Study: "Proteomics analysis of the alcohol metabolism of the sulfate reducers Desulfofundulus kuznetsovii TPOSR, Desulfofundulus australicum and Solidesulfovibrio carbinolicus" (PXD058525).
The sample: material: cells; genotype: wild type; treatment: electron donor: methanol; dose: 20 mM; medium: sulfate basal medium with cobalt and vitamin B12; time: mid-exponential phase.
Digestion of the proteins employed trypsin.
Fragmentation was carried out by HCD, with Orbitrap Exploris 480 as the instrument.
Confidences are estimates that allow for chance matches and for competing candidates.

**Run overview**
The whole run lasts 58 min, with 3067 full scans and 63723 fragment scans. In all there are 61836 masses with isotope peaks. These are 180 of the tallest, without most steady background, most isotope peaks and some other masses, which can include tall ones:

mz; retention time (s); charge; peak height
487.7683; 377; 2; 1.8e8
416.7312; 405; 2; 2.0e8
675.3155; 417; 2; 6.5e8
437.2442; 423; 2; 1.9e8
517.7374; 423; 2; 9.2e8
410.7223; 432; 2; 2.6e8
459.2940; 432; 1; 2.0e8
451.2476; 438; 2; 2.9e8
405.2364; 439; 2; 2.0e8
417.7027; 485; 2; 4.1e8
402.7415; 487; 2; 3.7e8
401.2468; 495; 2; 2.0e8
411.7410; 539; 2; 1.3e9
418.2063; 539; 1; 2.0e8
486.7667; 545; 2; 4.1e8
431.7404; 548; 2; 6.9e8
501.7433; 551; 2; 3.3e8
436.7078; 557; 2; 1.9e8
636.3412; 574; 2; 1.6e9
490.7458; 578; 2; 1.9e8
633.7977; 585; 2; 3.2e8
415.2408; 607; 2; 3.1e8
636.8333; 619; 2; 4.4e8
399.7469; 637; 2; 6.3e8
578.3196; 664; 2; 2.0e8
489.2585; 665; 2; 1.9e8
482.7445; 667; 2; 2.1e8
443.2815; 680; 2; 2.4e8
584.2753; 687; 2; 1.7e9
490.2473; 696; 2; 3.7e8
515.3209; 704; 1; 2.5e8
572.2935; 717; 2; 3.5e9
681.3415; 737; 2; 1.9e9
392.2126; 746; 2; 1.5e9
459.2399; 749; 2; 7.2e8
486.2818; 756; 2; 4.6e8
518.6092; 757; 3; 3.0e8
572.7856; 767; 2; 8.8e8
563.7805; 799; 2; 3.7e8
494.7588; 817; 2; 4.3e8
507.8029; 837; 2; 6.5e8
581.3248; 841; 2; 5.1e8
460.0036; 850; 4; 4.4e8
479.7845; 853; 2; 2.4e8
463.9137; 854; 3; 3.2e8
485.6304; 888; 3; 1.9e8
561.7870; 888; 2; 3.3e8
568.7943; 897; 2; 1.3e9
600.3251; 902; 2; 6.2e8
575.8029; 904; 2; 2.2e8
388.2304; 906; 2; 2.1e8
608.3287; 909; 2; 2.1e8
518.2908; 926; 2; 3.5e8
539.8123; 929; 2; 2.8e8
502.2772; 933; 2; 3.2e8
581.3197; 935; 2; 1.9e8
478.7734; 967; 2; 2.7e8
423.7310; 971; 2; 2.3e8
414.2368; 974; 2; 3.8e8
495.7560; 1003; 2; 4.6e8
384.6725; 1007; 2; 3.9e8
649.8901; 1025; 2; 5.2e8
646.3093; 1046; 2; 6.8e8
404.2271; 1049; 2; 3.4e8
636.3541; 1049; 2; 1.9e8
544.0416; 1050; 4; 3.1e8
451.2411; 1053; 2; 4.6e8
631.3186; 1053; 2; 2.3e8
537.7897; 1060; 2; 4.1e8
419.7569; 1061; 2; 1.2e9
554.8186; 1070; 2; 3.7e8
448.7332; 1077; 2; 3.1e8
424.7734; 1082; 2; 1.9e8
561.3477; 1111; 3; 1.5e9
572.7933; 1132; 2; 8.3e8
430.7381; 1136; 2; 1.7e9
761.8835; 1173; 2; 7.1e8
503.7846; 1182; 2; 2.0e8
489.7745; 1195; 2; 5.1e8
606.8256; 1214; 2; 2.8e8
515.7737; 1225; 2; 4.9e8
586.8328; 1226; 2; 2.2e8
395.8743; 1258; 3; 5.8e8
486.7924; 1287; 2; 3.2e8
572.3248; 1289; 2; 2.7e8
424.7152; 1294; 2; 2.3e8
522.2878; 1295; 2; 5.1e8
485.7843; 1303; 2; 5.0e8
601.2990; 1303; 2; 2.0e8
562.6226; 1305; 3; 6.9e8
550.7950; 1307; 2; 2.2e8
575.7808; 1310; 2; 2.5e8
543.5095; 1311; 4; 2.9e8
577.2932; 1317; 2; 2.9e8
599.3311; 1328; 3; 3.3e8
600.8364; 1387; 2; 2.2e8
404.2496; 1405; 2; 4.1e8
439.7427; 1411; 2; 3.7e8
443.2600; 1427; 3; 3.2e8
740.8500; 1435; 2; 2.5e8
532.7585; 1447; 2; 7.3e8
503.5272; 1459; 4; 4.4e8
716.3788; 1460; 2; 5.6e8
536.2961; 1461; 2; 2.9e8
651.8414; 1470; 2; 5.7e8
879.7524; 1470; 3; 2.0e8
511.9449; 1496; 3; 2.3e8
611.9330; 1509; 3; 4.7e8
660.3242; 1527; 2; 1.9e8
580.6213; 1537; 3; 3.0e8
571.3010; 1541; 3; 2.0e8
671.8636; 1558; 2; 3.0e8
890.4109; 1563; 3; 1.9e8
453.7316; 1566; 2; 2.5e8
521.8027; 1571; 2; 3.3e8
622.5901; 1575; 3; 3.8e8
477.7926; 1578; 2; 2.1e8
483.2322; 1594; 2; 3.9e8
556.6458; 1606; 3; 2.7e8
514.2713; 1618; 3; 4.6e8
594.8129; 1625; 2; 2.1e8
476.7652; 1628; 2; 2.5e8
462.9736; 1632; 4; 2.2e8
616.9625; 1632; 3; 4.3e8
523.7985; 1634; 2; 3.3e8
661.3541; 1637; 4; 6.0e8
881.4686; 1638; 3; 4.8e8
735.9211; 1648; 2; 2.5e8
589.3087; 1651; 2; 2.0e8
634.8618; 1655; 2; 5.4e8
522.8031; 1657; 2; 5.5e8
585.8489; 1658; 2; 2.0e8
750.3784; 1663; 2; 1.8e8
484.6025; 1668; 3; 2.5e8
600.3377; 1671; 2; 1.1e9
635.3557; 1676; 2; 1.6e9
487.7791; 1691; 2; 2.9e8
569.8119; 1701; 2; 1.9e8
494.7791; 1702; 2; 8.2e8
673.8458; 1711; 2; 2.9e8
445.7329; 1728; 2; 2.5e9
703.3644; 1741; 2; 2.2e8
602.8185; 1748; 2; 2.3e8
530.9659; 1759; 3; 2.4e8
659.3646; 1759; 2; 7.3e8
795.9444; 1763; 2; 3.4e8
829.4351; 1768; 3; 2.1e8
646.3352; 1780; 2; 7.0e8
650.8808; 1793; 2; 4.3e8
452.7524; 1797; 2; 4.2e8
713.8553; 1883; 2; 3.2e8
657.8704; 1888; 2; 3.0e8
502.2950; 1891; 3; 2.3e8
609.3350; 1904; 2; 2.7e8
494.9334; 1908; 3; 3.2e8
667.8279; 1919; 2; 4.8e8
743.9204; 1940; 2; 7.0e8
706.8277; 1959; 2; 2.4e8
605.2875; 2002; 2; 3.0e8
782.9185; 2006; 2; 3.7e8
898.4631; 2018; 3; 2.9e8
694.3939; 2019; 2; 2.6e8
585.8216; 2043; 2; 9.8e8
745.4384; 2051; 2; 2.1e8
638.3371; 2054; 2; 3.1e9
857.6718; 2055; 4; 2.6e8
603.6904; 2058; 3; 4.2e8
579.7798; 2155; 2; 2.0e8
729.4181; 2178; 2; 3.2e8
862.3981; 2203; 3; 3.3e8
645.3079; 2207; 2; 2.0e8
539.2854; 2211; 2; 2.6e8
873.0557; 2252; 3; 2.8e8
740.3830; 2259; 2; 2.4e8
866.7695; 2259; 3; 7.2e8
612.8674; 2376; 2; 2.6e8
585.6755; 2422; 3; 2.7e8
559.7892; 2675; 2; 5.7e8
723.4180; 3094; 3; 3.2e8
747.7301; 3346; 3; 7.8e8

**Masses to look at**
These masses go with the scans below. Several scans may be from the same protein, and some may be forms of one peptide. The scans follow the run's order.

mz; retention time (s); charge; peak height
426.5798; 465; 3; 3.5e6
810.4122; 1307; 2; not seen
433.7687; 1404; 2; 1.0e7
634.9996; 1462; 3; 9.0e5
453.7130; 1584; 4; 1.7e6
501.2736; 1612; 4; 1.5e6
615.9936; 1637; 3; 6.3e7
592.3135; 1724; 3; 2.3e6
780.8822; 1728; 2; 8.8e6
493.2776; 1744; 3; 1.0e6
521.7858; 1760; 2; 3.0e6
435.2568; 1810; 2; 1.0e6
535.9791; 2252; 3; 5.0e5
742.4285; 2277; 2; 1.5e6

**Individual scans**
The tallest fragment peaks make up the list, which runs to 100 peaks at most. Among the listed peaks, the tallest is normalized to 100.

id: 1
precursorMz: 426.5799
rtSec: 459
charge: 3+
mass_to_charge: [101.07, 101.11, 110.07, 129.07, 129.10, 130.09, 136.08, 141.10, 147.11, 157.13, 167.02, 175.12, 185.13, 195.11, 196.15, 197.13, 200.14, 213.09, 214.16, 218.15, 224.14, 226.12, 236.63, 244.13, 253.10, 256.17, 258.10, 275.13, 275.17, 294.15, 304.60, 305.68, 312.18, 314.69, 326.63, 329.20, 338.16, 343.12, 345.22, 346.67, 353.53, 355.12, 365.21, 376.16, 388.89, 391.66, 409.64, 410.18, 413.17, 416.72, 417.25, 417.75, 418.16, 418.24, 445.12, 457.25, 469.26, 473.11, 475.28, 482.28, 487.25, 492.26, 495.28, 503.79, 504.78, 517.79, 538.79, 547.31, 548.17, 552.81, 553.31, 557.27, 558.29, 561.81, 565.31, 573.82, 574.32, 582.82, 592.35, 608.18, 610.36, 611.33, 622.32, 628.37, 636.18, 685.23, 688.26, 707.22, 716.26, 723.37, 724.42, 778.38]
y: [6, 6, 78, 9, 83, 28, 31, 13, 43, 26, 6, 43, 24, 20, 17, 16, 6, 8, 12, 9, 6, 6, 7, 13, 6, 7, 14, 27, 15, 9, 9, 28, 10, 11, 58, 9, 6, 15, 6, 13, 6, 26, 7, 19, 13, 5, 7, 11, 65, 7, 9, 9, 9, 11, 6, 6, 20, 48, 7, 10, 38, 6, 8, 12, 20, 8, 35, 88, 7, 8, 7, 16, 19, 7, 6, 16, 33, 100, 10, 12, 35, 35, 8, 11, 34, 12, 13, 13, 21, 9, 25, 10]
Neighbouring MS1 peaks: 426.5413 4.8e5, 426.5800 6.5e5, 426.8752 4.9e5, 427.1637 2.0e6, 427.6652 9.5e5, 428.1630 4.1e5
Top hit: IASGPGRPGRPGR
Estimated confidence: 60%
Protein: Dinitrogenase iron-molybdenum cofactor biosynthesis domain-containing protein (C3Y92_04270, A0A4P6HHL5, Solidesulfovibrio carbinolicus), if the peptide is right
Peak assignments: y1 (175.12); y3 (329.20); y10++ (503.79); y11++ (547.31); y11+++ (365.21); y12++ (582.82); y12+++ (388.89); b2 (185.13); b10++ (475.28); y8-NH3++ (418.24); y10-NH3++ (495.28); y11-NH3++ (538.79); y12-H2O++ (573.82); y12-NH3++ (574.32); a2 (157.13)
Probable second peptide in the scan: HHPQGYAPDGAK, charge 3, m/z 426.54; its peaks: y1 (147.11); y2 (218.15); b2 (275.13); y3 (275.17); y5 (487.25); y6 (558.29); y8 (778.38)

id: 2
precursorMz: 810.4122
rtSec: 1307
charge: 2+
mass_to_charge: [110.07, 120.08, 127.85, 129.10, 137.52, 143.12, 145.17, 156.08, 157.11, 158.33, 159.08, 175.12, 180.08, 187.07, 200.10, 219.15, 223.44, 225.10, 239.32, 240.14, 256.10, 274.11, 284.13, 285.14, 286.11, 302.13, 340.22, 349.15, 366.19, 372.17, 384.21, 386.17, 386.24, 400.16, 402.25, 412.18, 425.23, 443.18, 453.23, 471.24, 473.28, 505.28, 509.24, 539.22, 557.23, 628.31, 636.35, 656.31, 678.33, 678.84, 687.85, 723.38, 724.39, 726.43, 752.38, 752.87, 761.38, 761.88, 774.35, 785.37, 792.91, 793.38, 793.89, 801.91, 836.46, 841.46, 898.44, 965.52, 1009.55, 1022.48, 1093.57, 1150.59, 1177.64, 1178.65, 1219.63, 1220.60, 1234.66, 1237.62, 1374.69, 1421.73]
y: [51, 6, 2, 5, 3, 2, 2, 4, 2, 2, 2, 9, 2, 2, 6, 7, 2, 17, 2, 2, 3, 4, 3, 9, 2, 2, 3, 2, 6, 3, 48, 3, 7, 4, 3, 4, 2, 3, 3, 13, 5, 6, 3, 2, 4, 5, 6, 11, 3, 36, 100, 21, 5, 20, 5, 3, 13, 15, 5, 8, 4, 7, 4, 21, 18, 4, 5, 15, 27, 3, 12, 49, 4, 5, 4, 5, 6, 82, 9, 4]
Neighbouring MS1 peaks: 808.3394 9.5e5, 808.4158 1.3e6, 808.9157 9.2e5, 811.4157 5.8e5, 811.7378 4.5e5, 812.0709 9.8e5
Top hit: AQGEGPAPADPAALAGAR
Estimated confidence: 90%
Protein: Aldehyde ferredoxin oxidoreductase (C3Y92_15385, A0A4P6HMS6, Solidesulfovibrio carbinolicus)
Peak assignments: y1 (175.12); y8 (726.43); y9 (841.46); y11 (1009.55); y11++ (505.28); y13 (1177.64); y14 (1234.66); b2 (200.10); b4 (386.17); b5 (443.18); b16 (1374.69); y1-H2O (157.11); precursor-NH3++ (801.91); y13 M+1 (1178.65)

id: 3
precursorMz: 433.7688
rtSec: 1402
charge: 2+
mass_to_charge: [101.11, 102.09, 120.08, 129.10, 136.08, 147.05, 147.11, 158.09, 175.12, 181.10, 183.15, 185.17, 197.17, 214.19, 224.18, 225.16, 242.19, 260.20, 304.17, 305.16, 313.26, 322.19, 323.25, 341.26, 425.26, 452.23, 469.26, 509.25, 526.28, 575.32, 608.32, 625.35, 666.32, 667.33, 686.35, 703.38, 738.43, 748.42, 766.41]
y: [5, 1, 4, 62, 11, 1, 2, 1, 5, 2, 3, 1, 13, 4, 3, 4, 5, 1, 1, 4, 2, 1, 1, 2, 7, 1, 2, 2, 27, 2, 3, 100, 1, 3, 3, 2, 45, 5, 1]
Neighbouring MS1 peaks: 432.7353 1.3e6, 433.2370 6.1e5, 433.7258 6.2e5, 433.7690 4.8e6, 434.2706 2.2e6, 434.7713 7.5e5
Top hit: KIVGFFR
Estimated confidence: 99%
Protein: ATP synthase subunit b (atpF, A0A4P6HP38, Solidesulfovibrio carbinolicus)
Peak assignments: y1 (175.12); y2 (322.19); y3 (469.26); y4 (526.28); y5 (625.35); y6 (738.43); b2 (242.19); b3 (341.26); y1-NH3 (158.09); y2-NH3 (305.16); y3-NH3 (452.23); y4-NH3 (509.25); y5-NH3 (608.32); b2-H2O (224.18); b2-NH3 (225.16); b3-H2O (323.25); a1 (101.11); a2 (214.19); a3 (313.26); precursor-NH3++ (425.26); int(VGF) (304.17); imm. F (120.08)

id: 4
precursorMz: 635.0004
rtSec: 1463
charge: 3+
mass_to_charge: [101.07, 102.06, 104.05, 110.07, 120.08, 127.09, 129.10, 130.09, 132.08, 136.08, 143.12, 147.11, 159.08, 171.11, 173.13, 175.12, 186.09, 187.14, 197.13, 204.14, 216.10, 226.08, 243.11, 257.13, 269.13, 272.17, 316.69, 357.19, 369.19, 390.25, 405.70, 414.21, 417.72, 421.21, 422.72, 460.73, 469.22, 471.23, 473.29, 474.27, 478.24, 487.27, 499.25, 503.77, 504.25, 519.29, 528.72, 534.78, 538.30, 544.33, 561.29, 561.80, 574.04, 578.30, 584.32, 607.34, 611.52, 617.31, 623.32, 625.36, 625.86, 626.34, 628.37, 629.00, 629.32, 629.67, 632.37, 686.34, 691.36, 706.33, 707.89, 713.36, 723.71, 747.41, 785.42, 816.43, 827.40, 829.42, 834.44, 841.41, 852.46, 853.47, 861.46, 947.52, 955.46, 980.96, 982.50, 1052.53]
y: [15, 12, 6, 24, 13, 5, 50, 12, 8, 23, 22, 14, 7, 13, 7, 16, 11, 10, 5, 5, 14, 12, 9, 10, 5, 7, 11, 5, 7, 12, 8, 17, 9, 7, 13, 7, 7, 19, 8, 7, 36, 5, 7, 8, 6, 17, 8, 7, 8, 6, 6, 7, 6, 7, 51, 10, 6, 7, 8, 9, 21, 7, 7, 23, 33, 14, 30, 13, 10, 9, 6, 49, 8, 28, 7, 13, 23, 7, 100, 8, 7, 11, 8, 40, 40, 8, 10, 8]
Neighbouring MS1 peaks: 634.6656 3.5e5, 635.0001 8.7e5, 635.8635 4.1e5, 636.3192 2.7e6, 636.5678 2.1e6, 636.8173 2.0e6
Top hit: GRGEAIENQLSDLESRK at M+1
Estimated confidence: 99%
Protein: ATP synthase subunit b (atpF, A0A4P6HP38, Solidesulfovibrio carbinolicus)
Peak assignments: y1 (147.11); y3 (390.25); y4 (519.29); y5 (632.37); y5++ (316.69); y6 (747.41); y7 (834.44); y7++ (417.72); y8 (947.52); y8++ (474.27); y9++ (538.30); b3++ (136.08); b5 (471.23); b6 (584.32); b7 (713.36); b7++ (357.19); b8 (827.40); b8++ (414.21); b9 (955.46); b9++ (478.24); b10++ (534.78); b11++ (578.30); y1-H2O (129.10); y1-NH3 (130.09); y7-H2O (816.43); b8-NH3++ (405.70); b9-H2O++ (469.22); precursor-NH3+++ (629.00); int(NQ) (243.11); imm. Q (101.07); imm. E (102.06)

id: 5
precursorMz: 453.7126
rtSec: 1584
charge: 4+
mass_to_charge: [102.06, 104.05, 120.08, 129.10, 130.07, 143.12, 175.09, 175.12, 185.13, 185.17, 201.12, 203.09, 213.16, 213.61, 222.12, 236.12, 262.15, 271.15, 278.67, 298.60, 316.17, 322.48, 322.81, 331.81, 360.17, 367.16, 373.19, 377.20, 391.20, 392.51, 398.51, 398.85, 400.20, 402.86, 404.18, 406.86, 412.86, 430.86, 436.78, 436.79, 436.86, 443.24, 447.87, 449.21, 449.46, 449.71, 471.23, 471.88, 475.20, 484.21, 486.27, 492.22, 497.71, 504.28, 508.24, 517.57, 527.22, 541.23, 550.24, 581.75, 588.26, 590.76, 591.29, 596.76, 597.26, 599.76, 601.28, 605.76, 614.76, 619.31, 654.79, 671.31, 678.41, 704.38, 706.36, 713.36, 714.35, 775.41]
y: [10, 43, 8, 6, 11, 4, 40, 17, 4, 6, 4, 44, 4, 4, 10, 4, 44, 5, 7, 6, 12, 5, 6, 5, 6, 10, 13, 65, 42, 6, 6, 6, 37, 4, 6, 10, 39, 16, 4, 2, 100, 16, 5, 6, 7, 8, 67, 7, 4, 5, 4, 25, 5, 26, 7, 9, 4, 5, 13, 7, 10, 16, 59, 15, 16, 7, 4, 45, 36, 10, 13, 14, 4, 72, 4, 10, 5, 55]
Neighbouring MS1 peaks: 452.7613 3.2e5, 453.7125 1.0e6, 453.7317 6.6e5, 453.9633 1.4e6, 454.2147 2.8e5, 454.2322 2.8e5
Top hit: no reliable match

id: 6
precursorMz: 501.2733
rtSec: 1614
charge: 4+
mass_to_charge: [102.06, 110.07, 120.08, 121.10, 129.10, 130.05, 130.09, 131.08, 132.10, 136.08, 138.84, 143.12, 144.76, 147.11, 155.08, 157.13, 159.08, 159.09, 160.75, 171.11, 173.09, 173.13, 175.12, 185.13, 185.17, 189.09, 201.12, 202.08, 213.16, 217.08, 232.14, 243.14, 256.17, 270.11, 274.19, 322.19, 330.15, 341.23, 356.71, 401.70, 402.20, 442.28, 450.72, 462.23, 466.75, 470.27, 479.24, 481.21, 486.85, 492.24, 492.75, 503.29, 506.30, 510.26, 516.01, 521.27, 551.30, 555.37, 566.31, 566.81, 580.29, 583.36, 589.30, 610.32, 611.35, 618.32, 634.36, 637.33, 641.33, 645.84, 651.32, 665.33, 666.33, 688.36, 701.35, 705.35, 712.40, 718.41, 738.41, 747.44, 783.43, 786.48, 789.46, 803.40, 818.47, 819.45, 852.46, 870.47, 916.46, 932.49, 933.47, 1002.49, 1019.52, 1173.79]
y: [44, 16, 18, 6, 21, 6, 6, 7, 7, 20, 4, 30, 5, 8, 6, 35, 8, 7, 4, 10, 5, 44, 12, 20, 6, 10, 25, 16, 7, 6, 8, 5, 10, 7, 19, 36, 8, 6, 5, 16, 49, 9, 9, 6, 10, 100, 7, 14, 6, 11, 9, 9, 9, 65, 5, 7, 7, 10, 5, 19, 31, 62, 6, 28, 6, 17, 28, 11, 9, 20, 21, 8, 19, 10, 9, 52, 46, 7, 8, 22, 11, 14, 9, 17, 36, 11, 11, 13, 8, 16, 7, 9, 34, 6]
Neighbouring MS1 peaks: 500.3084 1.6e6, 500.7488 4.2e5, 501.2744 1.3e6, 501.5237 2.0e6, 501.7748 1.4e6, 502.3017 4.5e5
Top hit: RLAEIEASISNLSDEKAR
Estimated confidence: 99%
Protein: ATP synthase subunit b (atpF, A0A4P6HP38, Solidesulfovibrio carbinolicus)
Peak assignments: y1 (175.12); y4 (503.29); y5 (618.32); y6 (705.35); y8 (932.49); y8++ (466.75); y9 (1019.52); y9++ (510.26); y10++ (566.81); y11++ (610.32); y12++ (645.84); b3 (341.23); b4 (470.27); b5 (583.36); b6 (712.40); b6++ (356.71); b7 (783.43); b8 (870.47); y4-H2O++ (243.14); y9-NH3 (1002.49); y12-NH3++ (637.33); y13-H2O++ (701.35); b8-H2O (852.46); a4 (442.28); a5 (555.37); int(SISN) (402.20); imm. E (102.06)
Probable second peptide in the scan: ALALGAPYVK, charge 2, m/z 501.81; its peaks: y1 (147.11); b2 (185.13); b3 (256.17); y4 (506.30); y6 (634.36); y7 (747.44)

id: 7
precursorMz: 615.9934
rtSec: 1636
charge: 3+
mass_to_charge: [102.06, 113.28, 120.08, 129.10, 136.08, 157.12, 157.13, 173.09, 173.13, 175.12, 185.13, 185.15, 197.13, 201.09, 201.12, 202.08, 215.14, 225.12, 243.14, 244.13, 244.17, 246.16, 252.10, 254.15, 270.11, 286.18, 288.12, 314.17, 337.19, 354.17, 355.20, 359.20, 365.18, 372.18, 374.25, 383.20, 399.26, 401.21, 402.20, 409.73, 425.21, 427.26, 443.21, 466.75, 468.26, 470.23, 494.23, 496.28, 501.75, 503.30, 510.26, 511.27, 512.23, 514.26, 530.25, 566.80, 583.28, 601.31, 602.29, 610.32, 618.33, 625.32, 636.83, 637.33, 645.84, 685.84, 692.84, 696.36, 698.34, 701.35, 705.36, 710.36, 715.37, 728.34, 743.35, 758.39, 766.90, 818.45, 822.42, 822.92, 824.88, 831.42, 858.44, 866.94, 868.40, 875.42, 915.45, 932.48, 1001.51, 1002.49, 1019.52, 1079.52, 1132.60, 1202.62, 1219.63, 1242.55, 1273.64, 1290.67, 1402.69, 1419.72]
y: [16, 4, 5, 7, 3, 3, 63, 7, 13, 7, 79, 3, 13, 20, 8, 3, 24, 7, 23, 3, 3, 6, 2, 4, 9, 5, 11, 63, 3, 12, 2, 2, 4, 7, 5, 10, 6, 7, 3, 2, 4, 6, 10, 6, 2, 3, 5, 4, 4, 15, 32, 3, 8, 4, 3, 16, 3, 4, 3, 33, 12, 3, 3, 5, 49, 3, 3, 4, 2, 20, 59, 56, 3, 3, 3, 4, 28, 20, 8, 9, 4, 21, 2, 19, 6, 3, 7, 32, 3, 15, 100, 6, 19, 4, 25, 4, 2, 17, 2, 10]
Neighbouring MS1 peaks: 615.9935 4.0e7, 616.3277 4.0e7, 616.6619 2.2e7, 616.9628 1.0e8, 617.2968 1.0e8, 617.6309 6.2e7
Compared with scan 6, the neutral mass is about 156.11 Da lighter. The peaks in common include scan 6's y6, y8, y8++, y9, y9++, y10++, y11++ and y12++. Shifted by that mass: scan 6's b3 to 185.13 (b2 here), b4 to 314.17 (b3 here), b5 to 427.26 (b4 here).
Top hit: LAEIEASISNLSDEKAR
Estimated confidence: 99%
Protein: ATP synthase subunit b (atpF, A0A4P6HP38, Solidesulfovibrio carbinolicus)
Peak assignments: y1 (175.12); y2 (246.16); y3 (374.25); y4 (503.30); y5 (618.33); y6 (705.36); y7 (818.45); y7++ (409.73); y8 (932.48); y8++ (466.75); y9 (1019.52); y9++ (510.26); y10 (1132.60); y10++ (566.80); y11 (1219.63); y11++ (610.32); y12 (1290.67); y12++ (645.84); y13 (1419.72); y13++ (710.36); y14++ (766.90); y15++ (831.42); y16++ (866.94); b2 (185.13); b3 (314.17); b4 (427.26); y7-NH3++ (401.21); y8-NH3 (915.45); y9-H2O (1001.51); y9-NH3 (1002.49); y9-NH3++ (501.75); y11-NH3 (1202.62); y12-NH3 (1273.64); y12-H2O++ (636.83); y12-NH3++ (637.33); y13-NH3 (1402.69); y13-H2O++ (701.35); y14-NH3++ (758.39); y15-H2O++ (822.42); y16-NH3++ (858.44); b7-H2O (696.36); a2 (157.13); a3 (286.18); a4 (399.26); int(AE-CO) (173.09); int(SI-CO) (173.13); int(AE) (201.09); int(SI) (201.12); int(SN) (202.08); int(EI-CO) (215.14); int(EI-H2O) (225.12); int(EI) (243.14); int(EAS-H2O) (270.11); int(EAS) (288.12); int(EIE-H2O) (354.17); int(ASIS) (359.20); int(EIE) (372.18); int(SISN) (402.20); int(AEIE) (443.21); imm. E (102.06); y15-H2O++ M+1 (822.92)

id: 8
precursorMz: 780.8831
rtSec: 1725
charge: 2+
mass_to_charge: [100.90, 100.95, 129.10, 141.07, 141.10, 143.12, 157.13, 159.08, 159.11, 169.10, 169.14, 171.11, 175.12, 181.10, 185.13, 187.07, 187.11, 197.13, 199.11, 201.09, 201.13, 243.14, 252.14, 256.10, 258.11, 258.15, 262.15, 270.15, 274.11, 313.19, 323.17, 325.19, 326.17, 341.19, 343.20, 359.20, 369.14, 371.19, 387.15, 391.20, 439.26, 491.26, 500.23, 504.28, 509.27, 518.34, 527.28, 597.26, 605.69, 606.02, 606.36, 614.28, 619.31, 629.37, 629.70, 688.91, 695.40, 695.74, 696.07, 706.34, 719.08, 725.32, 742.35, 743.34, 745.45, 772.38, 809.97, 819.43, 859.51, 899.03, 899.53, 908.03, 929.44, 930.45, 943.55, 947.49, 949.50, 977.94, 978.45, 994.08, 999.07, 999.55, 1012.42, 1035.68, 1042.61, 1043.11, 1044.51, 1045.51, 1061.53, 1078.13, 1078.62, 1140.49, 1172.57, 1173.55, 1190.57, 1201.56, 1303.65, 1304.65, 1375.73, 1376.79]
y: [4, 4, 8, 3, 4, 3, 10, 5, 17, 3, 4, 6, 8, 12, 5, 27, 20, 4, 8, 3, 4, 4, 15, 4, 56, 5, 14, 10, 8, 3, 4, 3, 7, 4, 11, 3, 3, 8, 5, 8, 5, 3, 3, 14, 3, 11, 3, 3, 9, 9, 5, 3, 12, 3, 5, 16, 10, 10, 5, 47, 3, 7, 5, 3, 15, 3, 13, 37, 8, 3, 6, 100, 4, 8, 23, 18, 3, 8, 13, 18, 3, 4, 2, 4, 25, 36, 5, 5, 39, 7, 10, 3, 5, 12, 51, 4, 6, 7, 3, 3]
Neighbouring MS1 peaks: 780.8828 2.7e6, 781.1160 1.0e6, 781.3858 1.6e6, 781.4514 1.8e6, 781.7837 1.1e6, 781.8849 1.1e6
Top hit: GEAIENQLSDLESR
Estimated confidence: 99%
Protein: ATP synthase subunit b (atpF, A0A4P6HP38, Solidesulfovibrio carbinolicus)
Peak assignments: y1 (175.12); y2 (262.15); y3 (391.20); y4 (504.28); y5 (619.31); y6 (706.34); y7 (819.43); y8 (947.49); y9 (1061.53); y10 (1190.57); y11 (1303.65); b2 (187.07); b3 (258.11); b4 (371.19); b5 (500.23); b6 (614.28); b7 (742.35); y8-NH3 (930.45); y9-NH3 (1044.51); y10-H2O (1172.57); y10-NH3 (1173.55); b6-NH3 (597.26); b7-NH3 (725.32); a2 (159.08); a4 (343.20); precursor-NH3++ (772.38); y9-NH3 M+1 (1045.51); y11 M+1 (1304.65)

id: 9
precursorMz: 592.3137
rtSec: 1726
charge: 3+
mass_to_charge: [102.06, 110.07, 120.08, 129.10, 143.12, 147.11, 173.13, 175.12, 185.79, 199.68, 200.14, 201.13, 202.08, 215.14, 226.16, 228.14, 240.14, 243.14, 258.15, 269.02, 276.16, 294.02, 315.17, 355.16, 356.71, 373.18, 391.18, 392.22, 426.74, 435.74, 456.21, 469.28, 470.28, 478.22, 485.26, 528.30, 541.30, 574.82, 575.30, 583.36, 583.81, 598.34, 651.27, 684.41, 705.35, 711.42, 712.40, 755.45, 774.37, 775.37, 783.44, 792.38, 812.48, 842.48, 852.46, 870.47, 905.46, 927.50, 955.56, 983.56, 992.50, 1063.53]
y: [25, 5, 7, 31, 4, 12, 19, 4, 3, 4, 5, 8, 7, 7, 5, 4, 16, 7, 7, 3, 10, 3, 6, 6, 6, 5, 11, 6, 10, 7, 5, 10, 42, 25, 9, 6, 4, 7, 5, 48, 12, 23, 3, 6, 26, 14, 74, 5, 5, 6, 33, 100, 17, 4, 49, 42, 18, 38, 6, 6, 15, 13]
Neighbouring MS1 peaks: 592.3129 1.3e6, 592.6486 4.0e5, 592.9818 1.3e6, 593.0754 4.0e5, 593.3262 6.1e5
Compared with scan 6, the neutral mass is about 227.14 Da lighter. Shared peaks include that scan's b4, b5, b6, b6++, b7 and b8. Shifted by that mass: that scan's y5 to 391.18 (y3 here), y6 to 478.22 (y4 here), y8 to 705.35 (y6 here), y9 to 792.38 (y7 here).
Top hit: RLAEIEASISNLSDEK
Estimated confidence: 99%
Protein: ATP synthase subunit b (atpF, A0A4P6HP38, Solidesulfovibrio carbinolicus)
Peak assignments: y1 (147.11); y2 (276.16); y3 (391.18); y4 (478.22); y6 (705.35); y7 (792.38); y8 (905.46); y9 (992.50); y10 (1063.53); b4 (470.28); b5 (583.36); b6 (712.40); b6++ (356.71); b7 (783.44); b7++ (392.22); b8 (870.47); b8++ (435.74); b9 (983.56); y1-H2O (129.10); y2-H2O (258.15); y3-H2O (373.18); y7-H2O (774.37); b8-H2O (852.46); b8-H2O++ (426.74); b11-H2O++ (583.81); a8 (842.48); a9 (955.56); int(SI-CO) (173.13); int(NL-CO) (200.14); int(SI) (201.13); int(SN) (202.08); int(EI-CO) (215.14); int(NL) (228.14); int(EI) (243.14); int(ISN) (315.17); imm. E (102.06)

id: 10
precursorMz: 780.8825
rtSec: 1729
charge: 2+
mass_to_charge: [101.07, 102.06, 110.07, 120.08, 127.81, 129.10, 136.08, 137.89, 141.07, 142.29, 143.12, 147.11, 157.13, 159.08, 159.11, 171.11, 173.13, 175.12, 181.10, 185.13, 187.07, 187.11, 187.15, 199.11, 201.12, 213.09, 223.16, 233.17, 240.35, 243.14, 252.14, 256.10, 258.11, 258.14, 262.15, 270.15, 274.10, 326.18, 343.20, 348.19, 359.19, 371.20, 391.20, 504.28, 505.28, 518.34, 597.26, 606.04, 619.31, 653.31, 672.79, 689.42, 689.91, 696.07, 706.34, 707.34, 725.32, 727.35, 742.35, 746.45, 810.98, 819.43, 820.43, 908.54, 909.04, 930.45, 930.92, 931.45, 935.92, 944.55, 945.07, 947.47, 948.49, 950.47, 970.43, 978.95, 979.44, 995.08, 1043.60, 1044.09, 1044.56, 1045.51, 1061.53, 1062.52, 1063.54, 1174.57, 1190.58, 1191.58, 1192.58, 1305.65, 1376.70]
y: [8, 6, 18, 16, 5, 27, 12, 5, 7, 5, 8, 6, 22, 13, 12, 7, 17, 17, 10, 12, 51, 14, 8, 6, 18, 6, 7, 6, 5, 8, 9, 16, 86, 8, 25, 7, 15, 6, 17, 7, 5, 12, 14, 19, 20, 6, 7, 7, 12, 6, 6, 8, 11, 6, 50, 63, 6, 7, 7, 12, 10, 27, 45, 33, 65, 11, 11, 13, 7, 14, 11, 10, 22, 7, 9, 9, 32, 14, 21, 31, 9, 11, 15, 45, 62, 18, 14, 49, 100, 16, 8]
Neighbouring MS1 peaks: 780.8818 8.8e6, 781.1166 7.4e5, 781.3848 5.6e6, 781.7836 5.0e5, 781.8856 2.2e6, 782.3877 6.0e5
Same precursor as scan 8 and at about the same time. Recurring here: scan 8's y2, y3, y4, y5, y6, y7, y9 and y10.
Top hit: GEAIENQLSDLESR
Estimated confidence: 99%
Protein: ATP synthase subunit b (atpF, A0A4P6HP38, Solidesulfovibrio carbinolicus)
Peak assignments: y1 (175.12); y2 (262.15); y3 (391.20); y4 (504.28); y5 (619.31); y6 (706.34); y7 (819.43); y9 (1061.53); y10 (1190.58); b2 (187.07); b3 (258.11); b4 (371.20); b7-NH3 (725.32); a2 (159.08); a4 (343.20); imm. Q (101.07); imm. E (102.06)

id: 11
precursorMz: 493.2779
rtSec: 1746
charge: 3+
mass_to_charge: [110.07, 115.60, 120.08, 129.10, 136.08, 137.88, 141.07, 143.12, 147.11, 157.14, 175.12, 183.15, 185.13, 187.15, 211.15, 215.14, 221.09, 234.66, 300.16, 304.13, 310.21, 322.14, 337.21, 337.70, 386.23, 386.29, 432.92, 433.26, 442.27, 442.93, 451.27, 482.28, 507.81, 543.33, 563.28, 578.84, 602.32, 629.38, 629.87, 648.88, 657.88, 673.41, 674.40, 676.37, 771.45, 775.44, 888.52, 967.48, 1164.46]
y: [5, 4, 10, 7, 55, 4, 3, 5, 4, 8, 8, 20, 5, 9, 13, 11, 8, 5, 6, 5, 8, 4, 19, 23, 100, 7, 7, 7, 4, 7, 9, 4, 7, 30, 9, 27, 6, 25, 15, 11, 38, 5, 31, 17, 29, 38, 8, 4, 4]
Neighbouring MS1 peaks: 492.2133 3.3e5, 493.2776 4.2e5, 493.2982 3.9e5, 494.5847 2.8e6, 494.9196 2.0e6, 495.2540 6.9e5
Top hit: YGTAALLDLTAGRR
Estimated confidence: 99%
Protein: Aldehyde ferredoxin oxidoreductase (C3Y92_15385, A0A4P6HMS6, Solidesulfovibrio carbinolicus)
Peak assignments: y1 (175.12); y6 (673.41); y6++ (337.21); y8++ (451.27); y9++ (507.81); y10++ (543.33); y11++ (578.84); y11+++ (386.23); y12++ (629.38); y13++ (657.88); b2 (221.09); b3 (322.14); y8-H2O++ (442.27); y13-H2O++ (648.88); b3-H2O (304.13); imm. Y (136.08)

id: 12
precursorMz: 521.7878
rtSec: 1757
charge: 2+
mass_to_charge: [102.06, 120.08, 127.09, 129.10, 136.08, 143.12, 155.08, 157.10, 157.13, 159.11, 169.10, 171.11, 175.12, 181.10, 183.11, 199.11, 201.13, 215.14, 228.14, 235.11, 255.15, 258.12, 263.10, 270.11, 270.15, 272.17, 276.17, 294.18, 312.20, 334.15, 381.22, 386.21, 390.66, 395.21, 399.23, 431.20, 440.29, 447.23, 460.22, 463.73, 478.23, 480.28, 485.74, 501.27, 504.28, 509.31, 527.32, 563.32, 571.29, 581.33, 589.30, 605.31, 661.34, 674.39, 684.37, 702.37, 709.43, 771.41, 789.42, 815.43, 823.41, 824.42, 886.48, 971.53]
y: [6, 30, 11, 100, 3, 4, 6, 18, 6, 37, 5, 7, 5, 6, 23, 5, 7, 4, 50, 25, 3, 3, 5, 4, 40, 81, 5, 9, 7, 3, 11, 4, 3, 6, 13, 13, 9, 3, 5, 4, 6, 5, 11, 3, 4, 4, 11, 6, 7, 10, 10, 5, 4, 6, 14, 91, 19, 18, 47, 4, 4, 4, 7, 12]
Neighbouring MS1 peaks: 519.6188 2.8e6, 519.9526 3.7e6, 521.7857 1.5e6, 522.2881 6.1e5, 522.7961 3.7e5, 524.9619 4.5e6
Top hit: GVALPAFDPR
Estimated confidence: 90%
Protein: Aldehyde ferredoxin oxidoreductase (C3Y92_15385, A0A4P6HMS6, Solidesulfovibrio carbinolicus)
Peak assignments: y1 (175.12); y2 (272.17); y5 (605.31); y6 (702.37); y7 (815.43); y8 (886.48); b2 (157.10); b3 (228.14); b6 (509.31); b8 (771.41); y2-NH3 (255.15); a2 (129.10); int(VA-CO) (143.12); int(PA) (169.10); int(VA) (171.11); int(FD-CO) (235.11); int(FD) (263.10); int(PAFD) (431.20); imm. F (120.08)

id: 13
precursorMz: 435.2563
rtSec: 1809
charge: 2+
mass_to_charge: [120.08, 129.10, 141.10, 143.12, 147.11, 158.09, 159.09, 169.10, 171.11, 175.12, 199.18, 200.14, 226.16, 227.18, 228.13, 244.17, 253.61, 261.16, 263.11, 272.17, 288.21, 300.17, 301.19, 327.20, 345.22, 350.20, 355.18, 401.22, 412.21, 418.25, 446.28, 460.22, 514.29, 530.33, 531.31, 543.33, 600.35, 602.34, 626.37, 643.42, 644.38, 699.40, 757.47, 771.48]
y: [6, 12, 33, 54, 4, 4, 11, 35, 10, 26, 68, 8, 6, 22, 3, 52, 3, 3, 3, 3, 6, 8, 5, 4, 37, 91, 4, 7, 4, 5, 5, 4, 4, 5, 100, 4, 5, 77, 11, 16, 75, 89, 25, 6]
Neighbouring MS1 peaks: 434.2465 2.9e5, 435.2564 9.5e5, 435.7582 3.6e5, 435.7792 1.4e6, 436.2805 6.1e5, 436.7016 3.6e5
Top hit: GLPAWGLR
Estimated confidence: 99%
Protein: Nucleoside 2-deoxyribosyltransferase (C3Y92_15080, A0A4P6I3K8, Solidesulfovibrio carbinolicus)
Peak assignments: y1 (175.12); y2 (288.21); y3 (345.22); y4 (531.31); y5 (602.34); y6 (699.40); y6++ (350.20); b2 (171.11); y1-NH3 (158.09); y4-NH3 (514.29); a2 (143.12); int(PA-CO) (141.10); int(PA) (169.10); int(PAW) (355.18); imm. W (159.09)

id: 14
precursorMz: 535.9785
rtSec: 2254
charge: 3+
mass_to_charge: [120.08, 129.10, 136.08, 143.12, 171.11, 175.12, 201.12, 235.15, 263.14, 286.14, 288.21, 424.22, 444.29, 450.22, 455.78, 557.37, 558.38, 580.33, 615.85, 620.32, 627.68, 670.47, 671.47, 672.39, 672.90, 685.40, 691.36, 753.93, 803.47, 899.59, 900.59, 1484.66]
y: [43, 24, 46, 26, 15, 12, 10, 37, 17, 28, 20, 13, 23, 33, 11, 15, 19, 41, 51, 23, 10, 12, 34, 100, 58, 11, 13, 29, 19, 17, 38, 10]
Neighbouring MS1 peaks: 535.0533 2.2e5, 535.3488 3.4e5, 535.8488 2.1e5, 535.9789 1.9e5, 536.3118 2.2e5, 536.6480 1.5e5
Top hit: VYLAGPLFTLAERR
Estimated confidence: 90%
Protein: Nucleoside 2-deoxyribosyltransferase (C3Y92_15080, A0A4P6I3K8, Solidesulfovibrio carbinolicus)
Peak assignments: y1 (175.12); y10++ (580.33); y11++ (615.85); y12++ (672.39); y13++ (753.93); b2 (263.14); a2 (235.15); imm. F (120.08); imm. Y (136.08)

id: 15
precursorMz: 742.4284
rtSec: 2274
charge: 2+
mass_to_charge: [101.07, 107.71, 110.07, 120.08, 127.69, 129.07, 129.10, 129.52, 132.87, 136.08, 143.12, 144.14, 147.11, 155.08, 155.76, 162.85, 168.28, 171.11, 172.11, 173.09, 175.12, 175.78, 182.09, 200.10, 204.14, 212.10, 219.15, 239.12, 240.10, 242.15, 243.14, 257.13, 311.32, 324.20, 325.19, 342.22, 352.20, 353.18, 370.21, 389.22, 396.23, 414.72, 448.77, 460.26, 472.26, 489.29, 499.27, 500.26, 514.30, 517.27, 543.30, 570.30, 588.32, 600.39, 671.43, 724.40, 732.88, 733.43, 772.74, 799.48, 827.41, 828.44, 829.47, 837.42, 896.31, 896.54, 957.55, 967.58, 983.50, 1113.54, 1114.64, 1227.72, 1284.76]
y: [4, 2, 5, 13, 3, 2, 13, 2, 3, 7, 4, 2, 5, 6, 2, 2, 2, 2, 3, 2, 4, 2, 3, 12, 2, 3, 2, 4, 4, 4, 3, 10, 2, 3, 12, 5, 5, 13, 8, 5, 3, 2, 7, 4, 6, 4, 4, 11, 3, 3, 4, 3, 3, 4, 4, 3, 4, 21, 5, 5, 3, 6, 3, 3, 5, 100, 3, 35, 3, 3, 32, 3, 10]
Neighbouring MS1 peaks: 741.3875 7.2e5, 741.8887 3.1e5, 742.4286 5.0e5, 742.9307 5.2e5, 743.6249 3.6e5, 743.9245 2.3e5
Top hit: QAGLFAPGAAALLAGR
Estimated confidence: 99%
Protein: Aldehyde ferredoxin oxidoreductase (C3Y92_15385, A0A4P6HMS6, Solidesulfovibrio carbinolicus)
Peak assignments: y1 (175.12); y6 (600.39); y7 (671.43); y9 (799.48); y10 (896.54); y10++ (448.77); y11 (967.58); y12 (1114.64); y13 (1227.72); y14 (1284.76); b2 (200.10); b3 (257.13); b4 (370.21); b5 (517.27); b6 (588.32); b2-H2O (182.09); b3-H2O (239.12); b3-NH3 (240.10); b4-H2O (352.20); b4-NH3 (353.18); b5-H2O (499.27); b5-NH3 (500.26); b6-H2O (570.30); a1 (101.07); a2 (172.11); a4 (342.22); a5 (489.29); precursor-H2O++ (733.43); int(AG) (129.07); int(GL-CO) (143.12); int(PG) (155.08); int(GL) (171.11); int(AGL) (242.15); int(AGLF) (389.22); imm. F (120.08)

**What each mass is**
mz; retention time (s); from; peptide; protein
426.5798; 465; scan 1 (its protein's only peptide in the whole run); IASGPGRPGRPGR (uncertain); Dinitrogenase iron-molybdenum cofactor biosynthesis domain-containing protein (A0A4P6HHL5), if the peptide is right (rests on one peptide)
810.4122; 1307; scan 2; AQGEGPAPADPAALAGAR; Aldehyde ferredoxin oxidoreductase (A0A4P6HMS6)
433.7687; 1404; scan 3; KIVGFFR; atpF
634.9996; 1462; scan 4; GRGEAIENQLSDLESRK at M+1; atpF
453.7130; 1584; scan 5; unlabelled; -
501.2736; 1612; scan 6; RLAEIEASISNLSDEKAR; atpF
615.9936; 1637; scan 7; LAEIEASISNLSDEKAR; atpF
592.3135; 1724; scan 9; RLAEIEASISNLSDEK; atpF
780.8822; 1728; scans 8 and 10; GEAIENQLSDLESR; atpF
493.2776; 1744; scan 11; YGTAALLDLTAGRR; Aldehyde ferredoxin oxidoreductase (A0A4P6HMS6)
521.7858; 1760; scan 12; GVALPAFDPR; Aldehyde ferredoxin oxidoreductase (A0A4P6HMS6)
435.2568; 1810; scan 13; GLPAWGLR; Nucleoside 2-deoxyribosyltransferase (A0A4P6I3K8)
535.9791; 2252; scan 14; VYLAGPLFTLAERR; Nucleoside 2-deoxyribosyltransferase (A0A4P6I3K8)
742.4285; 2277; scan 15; QAGLFAPGAAALLAGR; Aldehyde ferredoxin oxidoreductase (A0A4P6HMS6)

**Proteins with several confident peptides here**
- Scans 2, 11, 12 and 15: 4 peptides of Aldehyde ferredoxin oxidoreductase (C3Y92_15385, A0A4P6HMS6, Solidesulfovibrio carbinolicus). These scans cover residues 201-218, 240-253, 334-349 and 385-394 of its 571 residues.
- Scans 3, 4, 6, 7, 8, 9 and 10: 6 peptides of ATP synthase subunit b (atpF, A0A4P6HP38, Solidesulfovibrio carbinolicus). These scans cover residues 60-83 and 89-106 of its 191 residues.
- Scans 13 and 14: 2 peptides of Nucleoside 2-deoxyribosyltransferase (C3Y92_15080, A0A4P6I3K8, Solidesulfovibrio carbinolicus). These scans cover residues 3-16 and 94-101 of its 147 residues.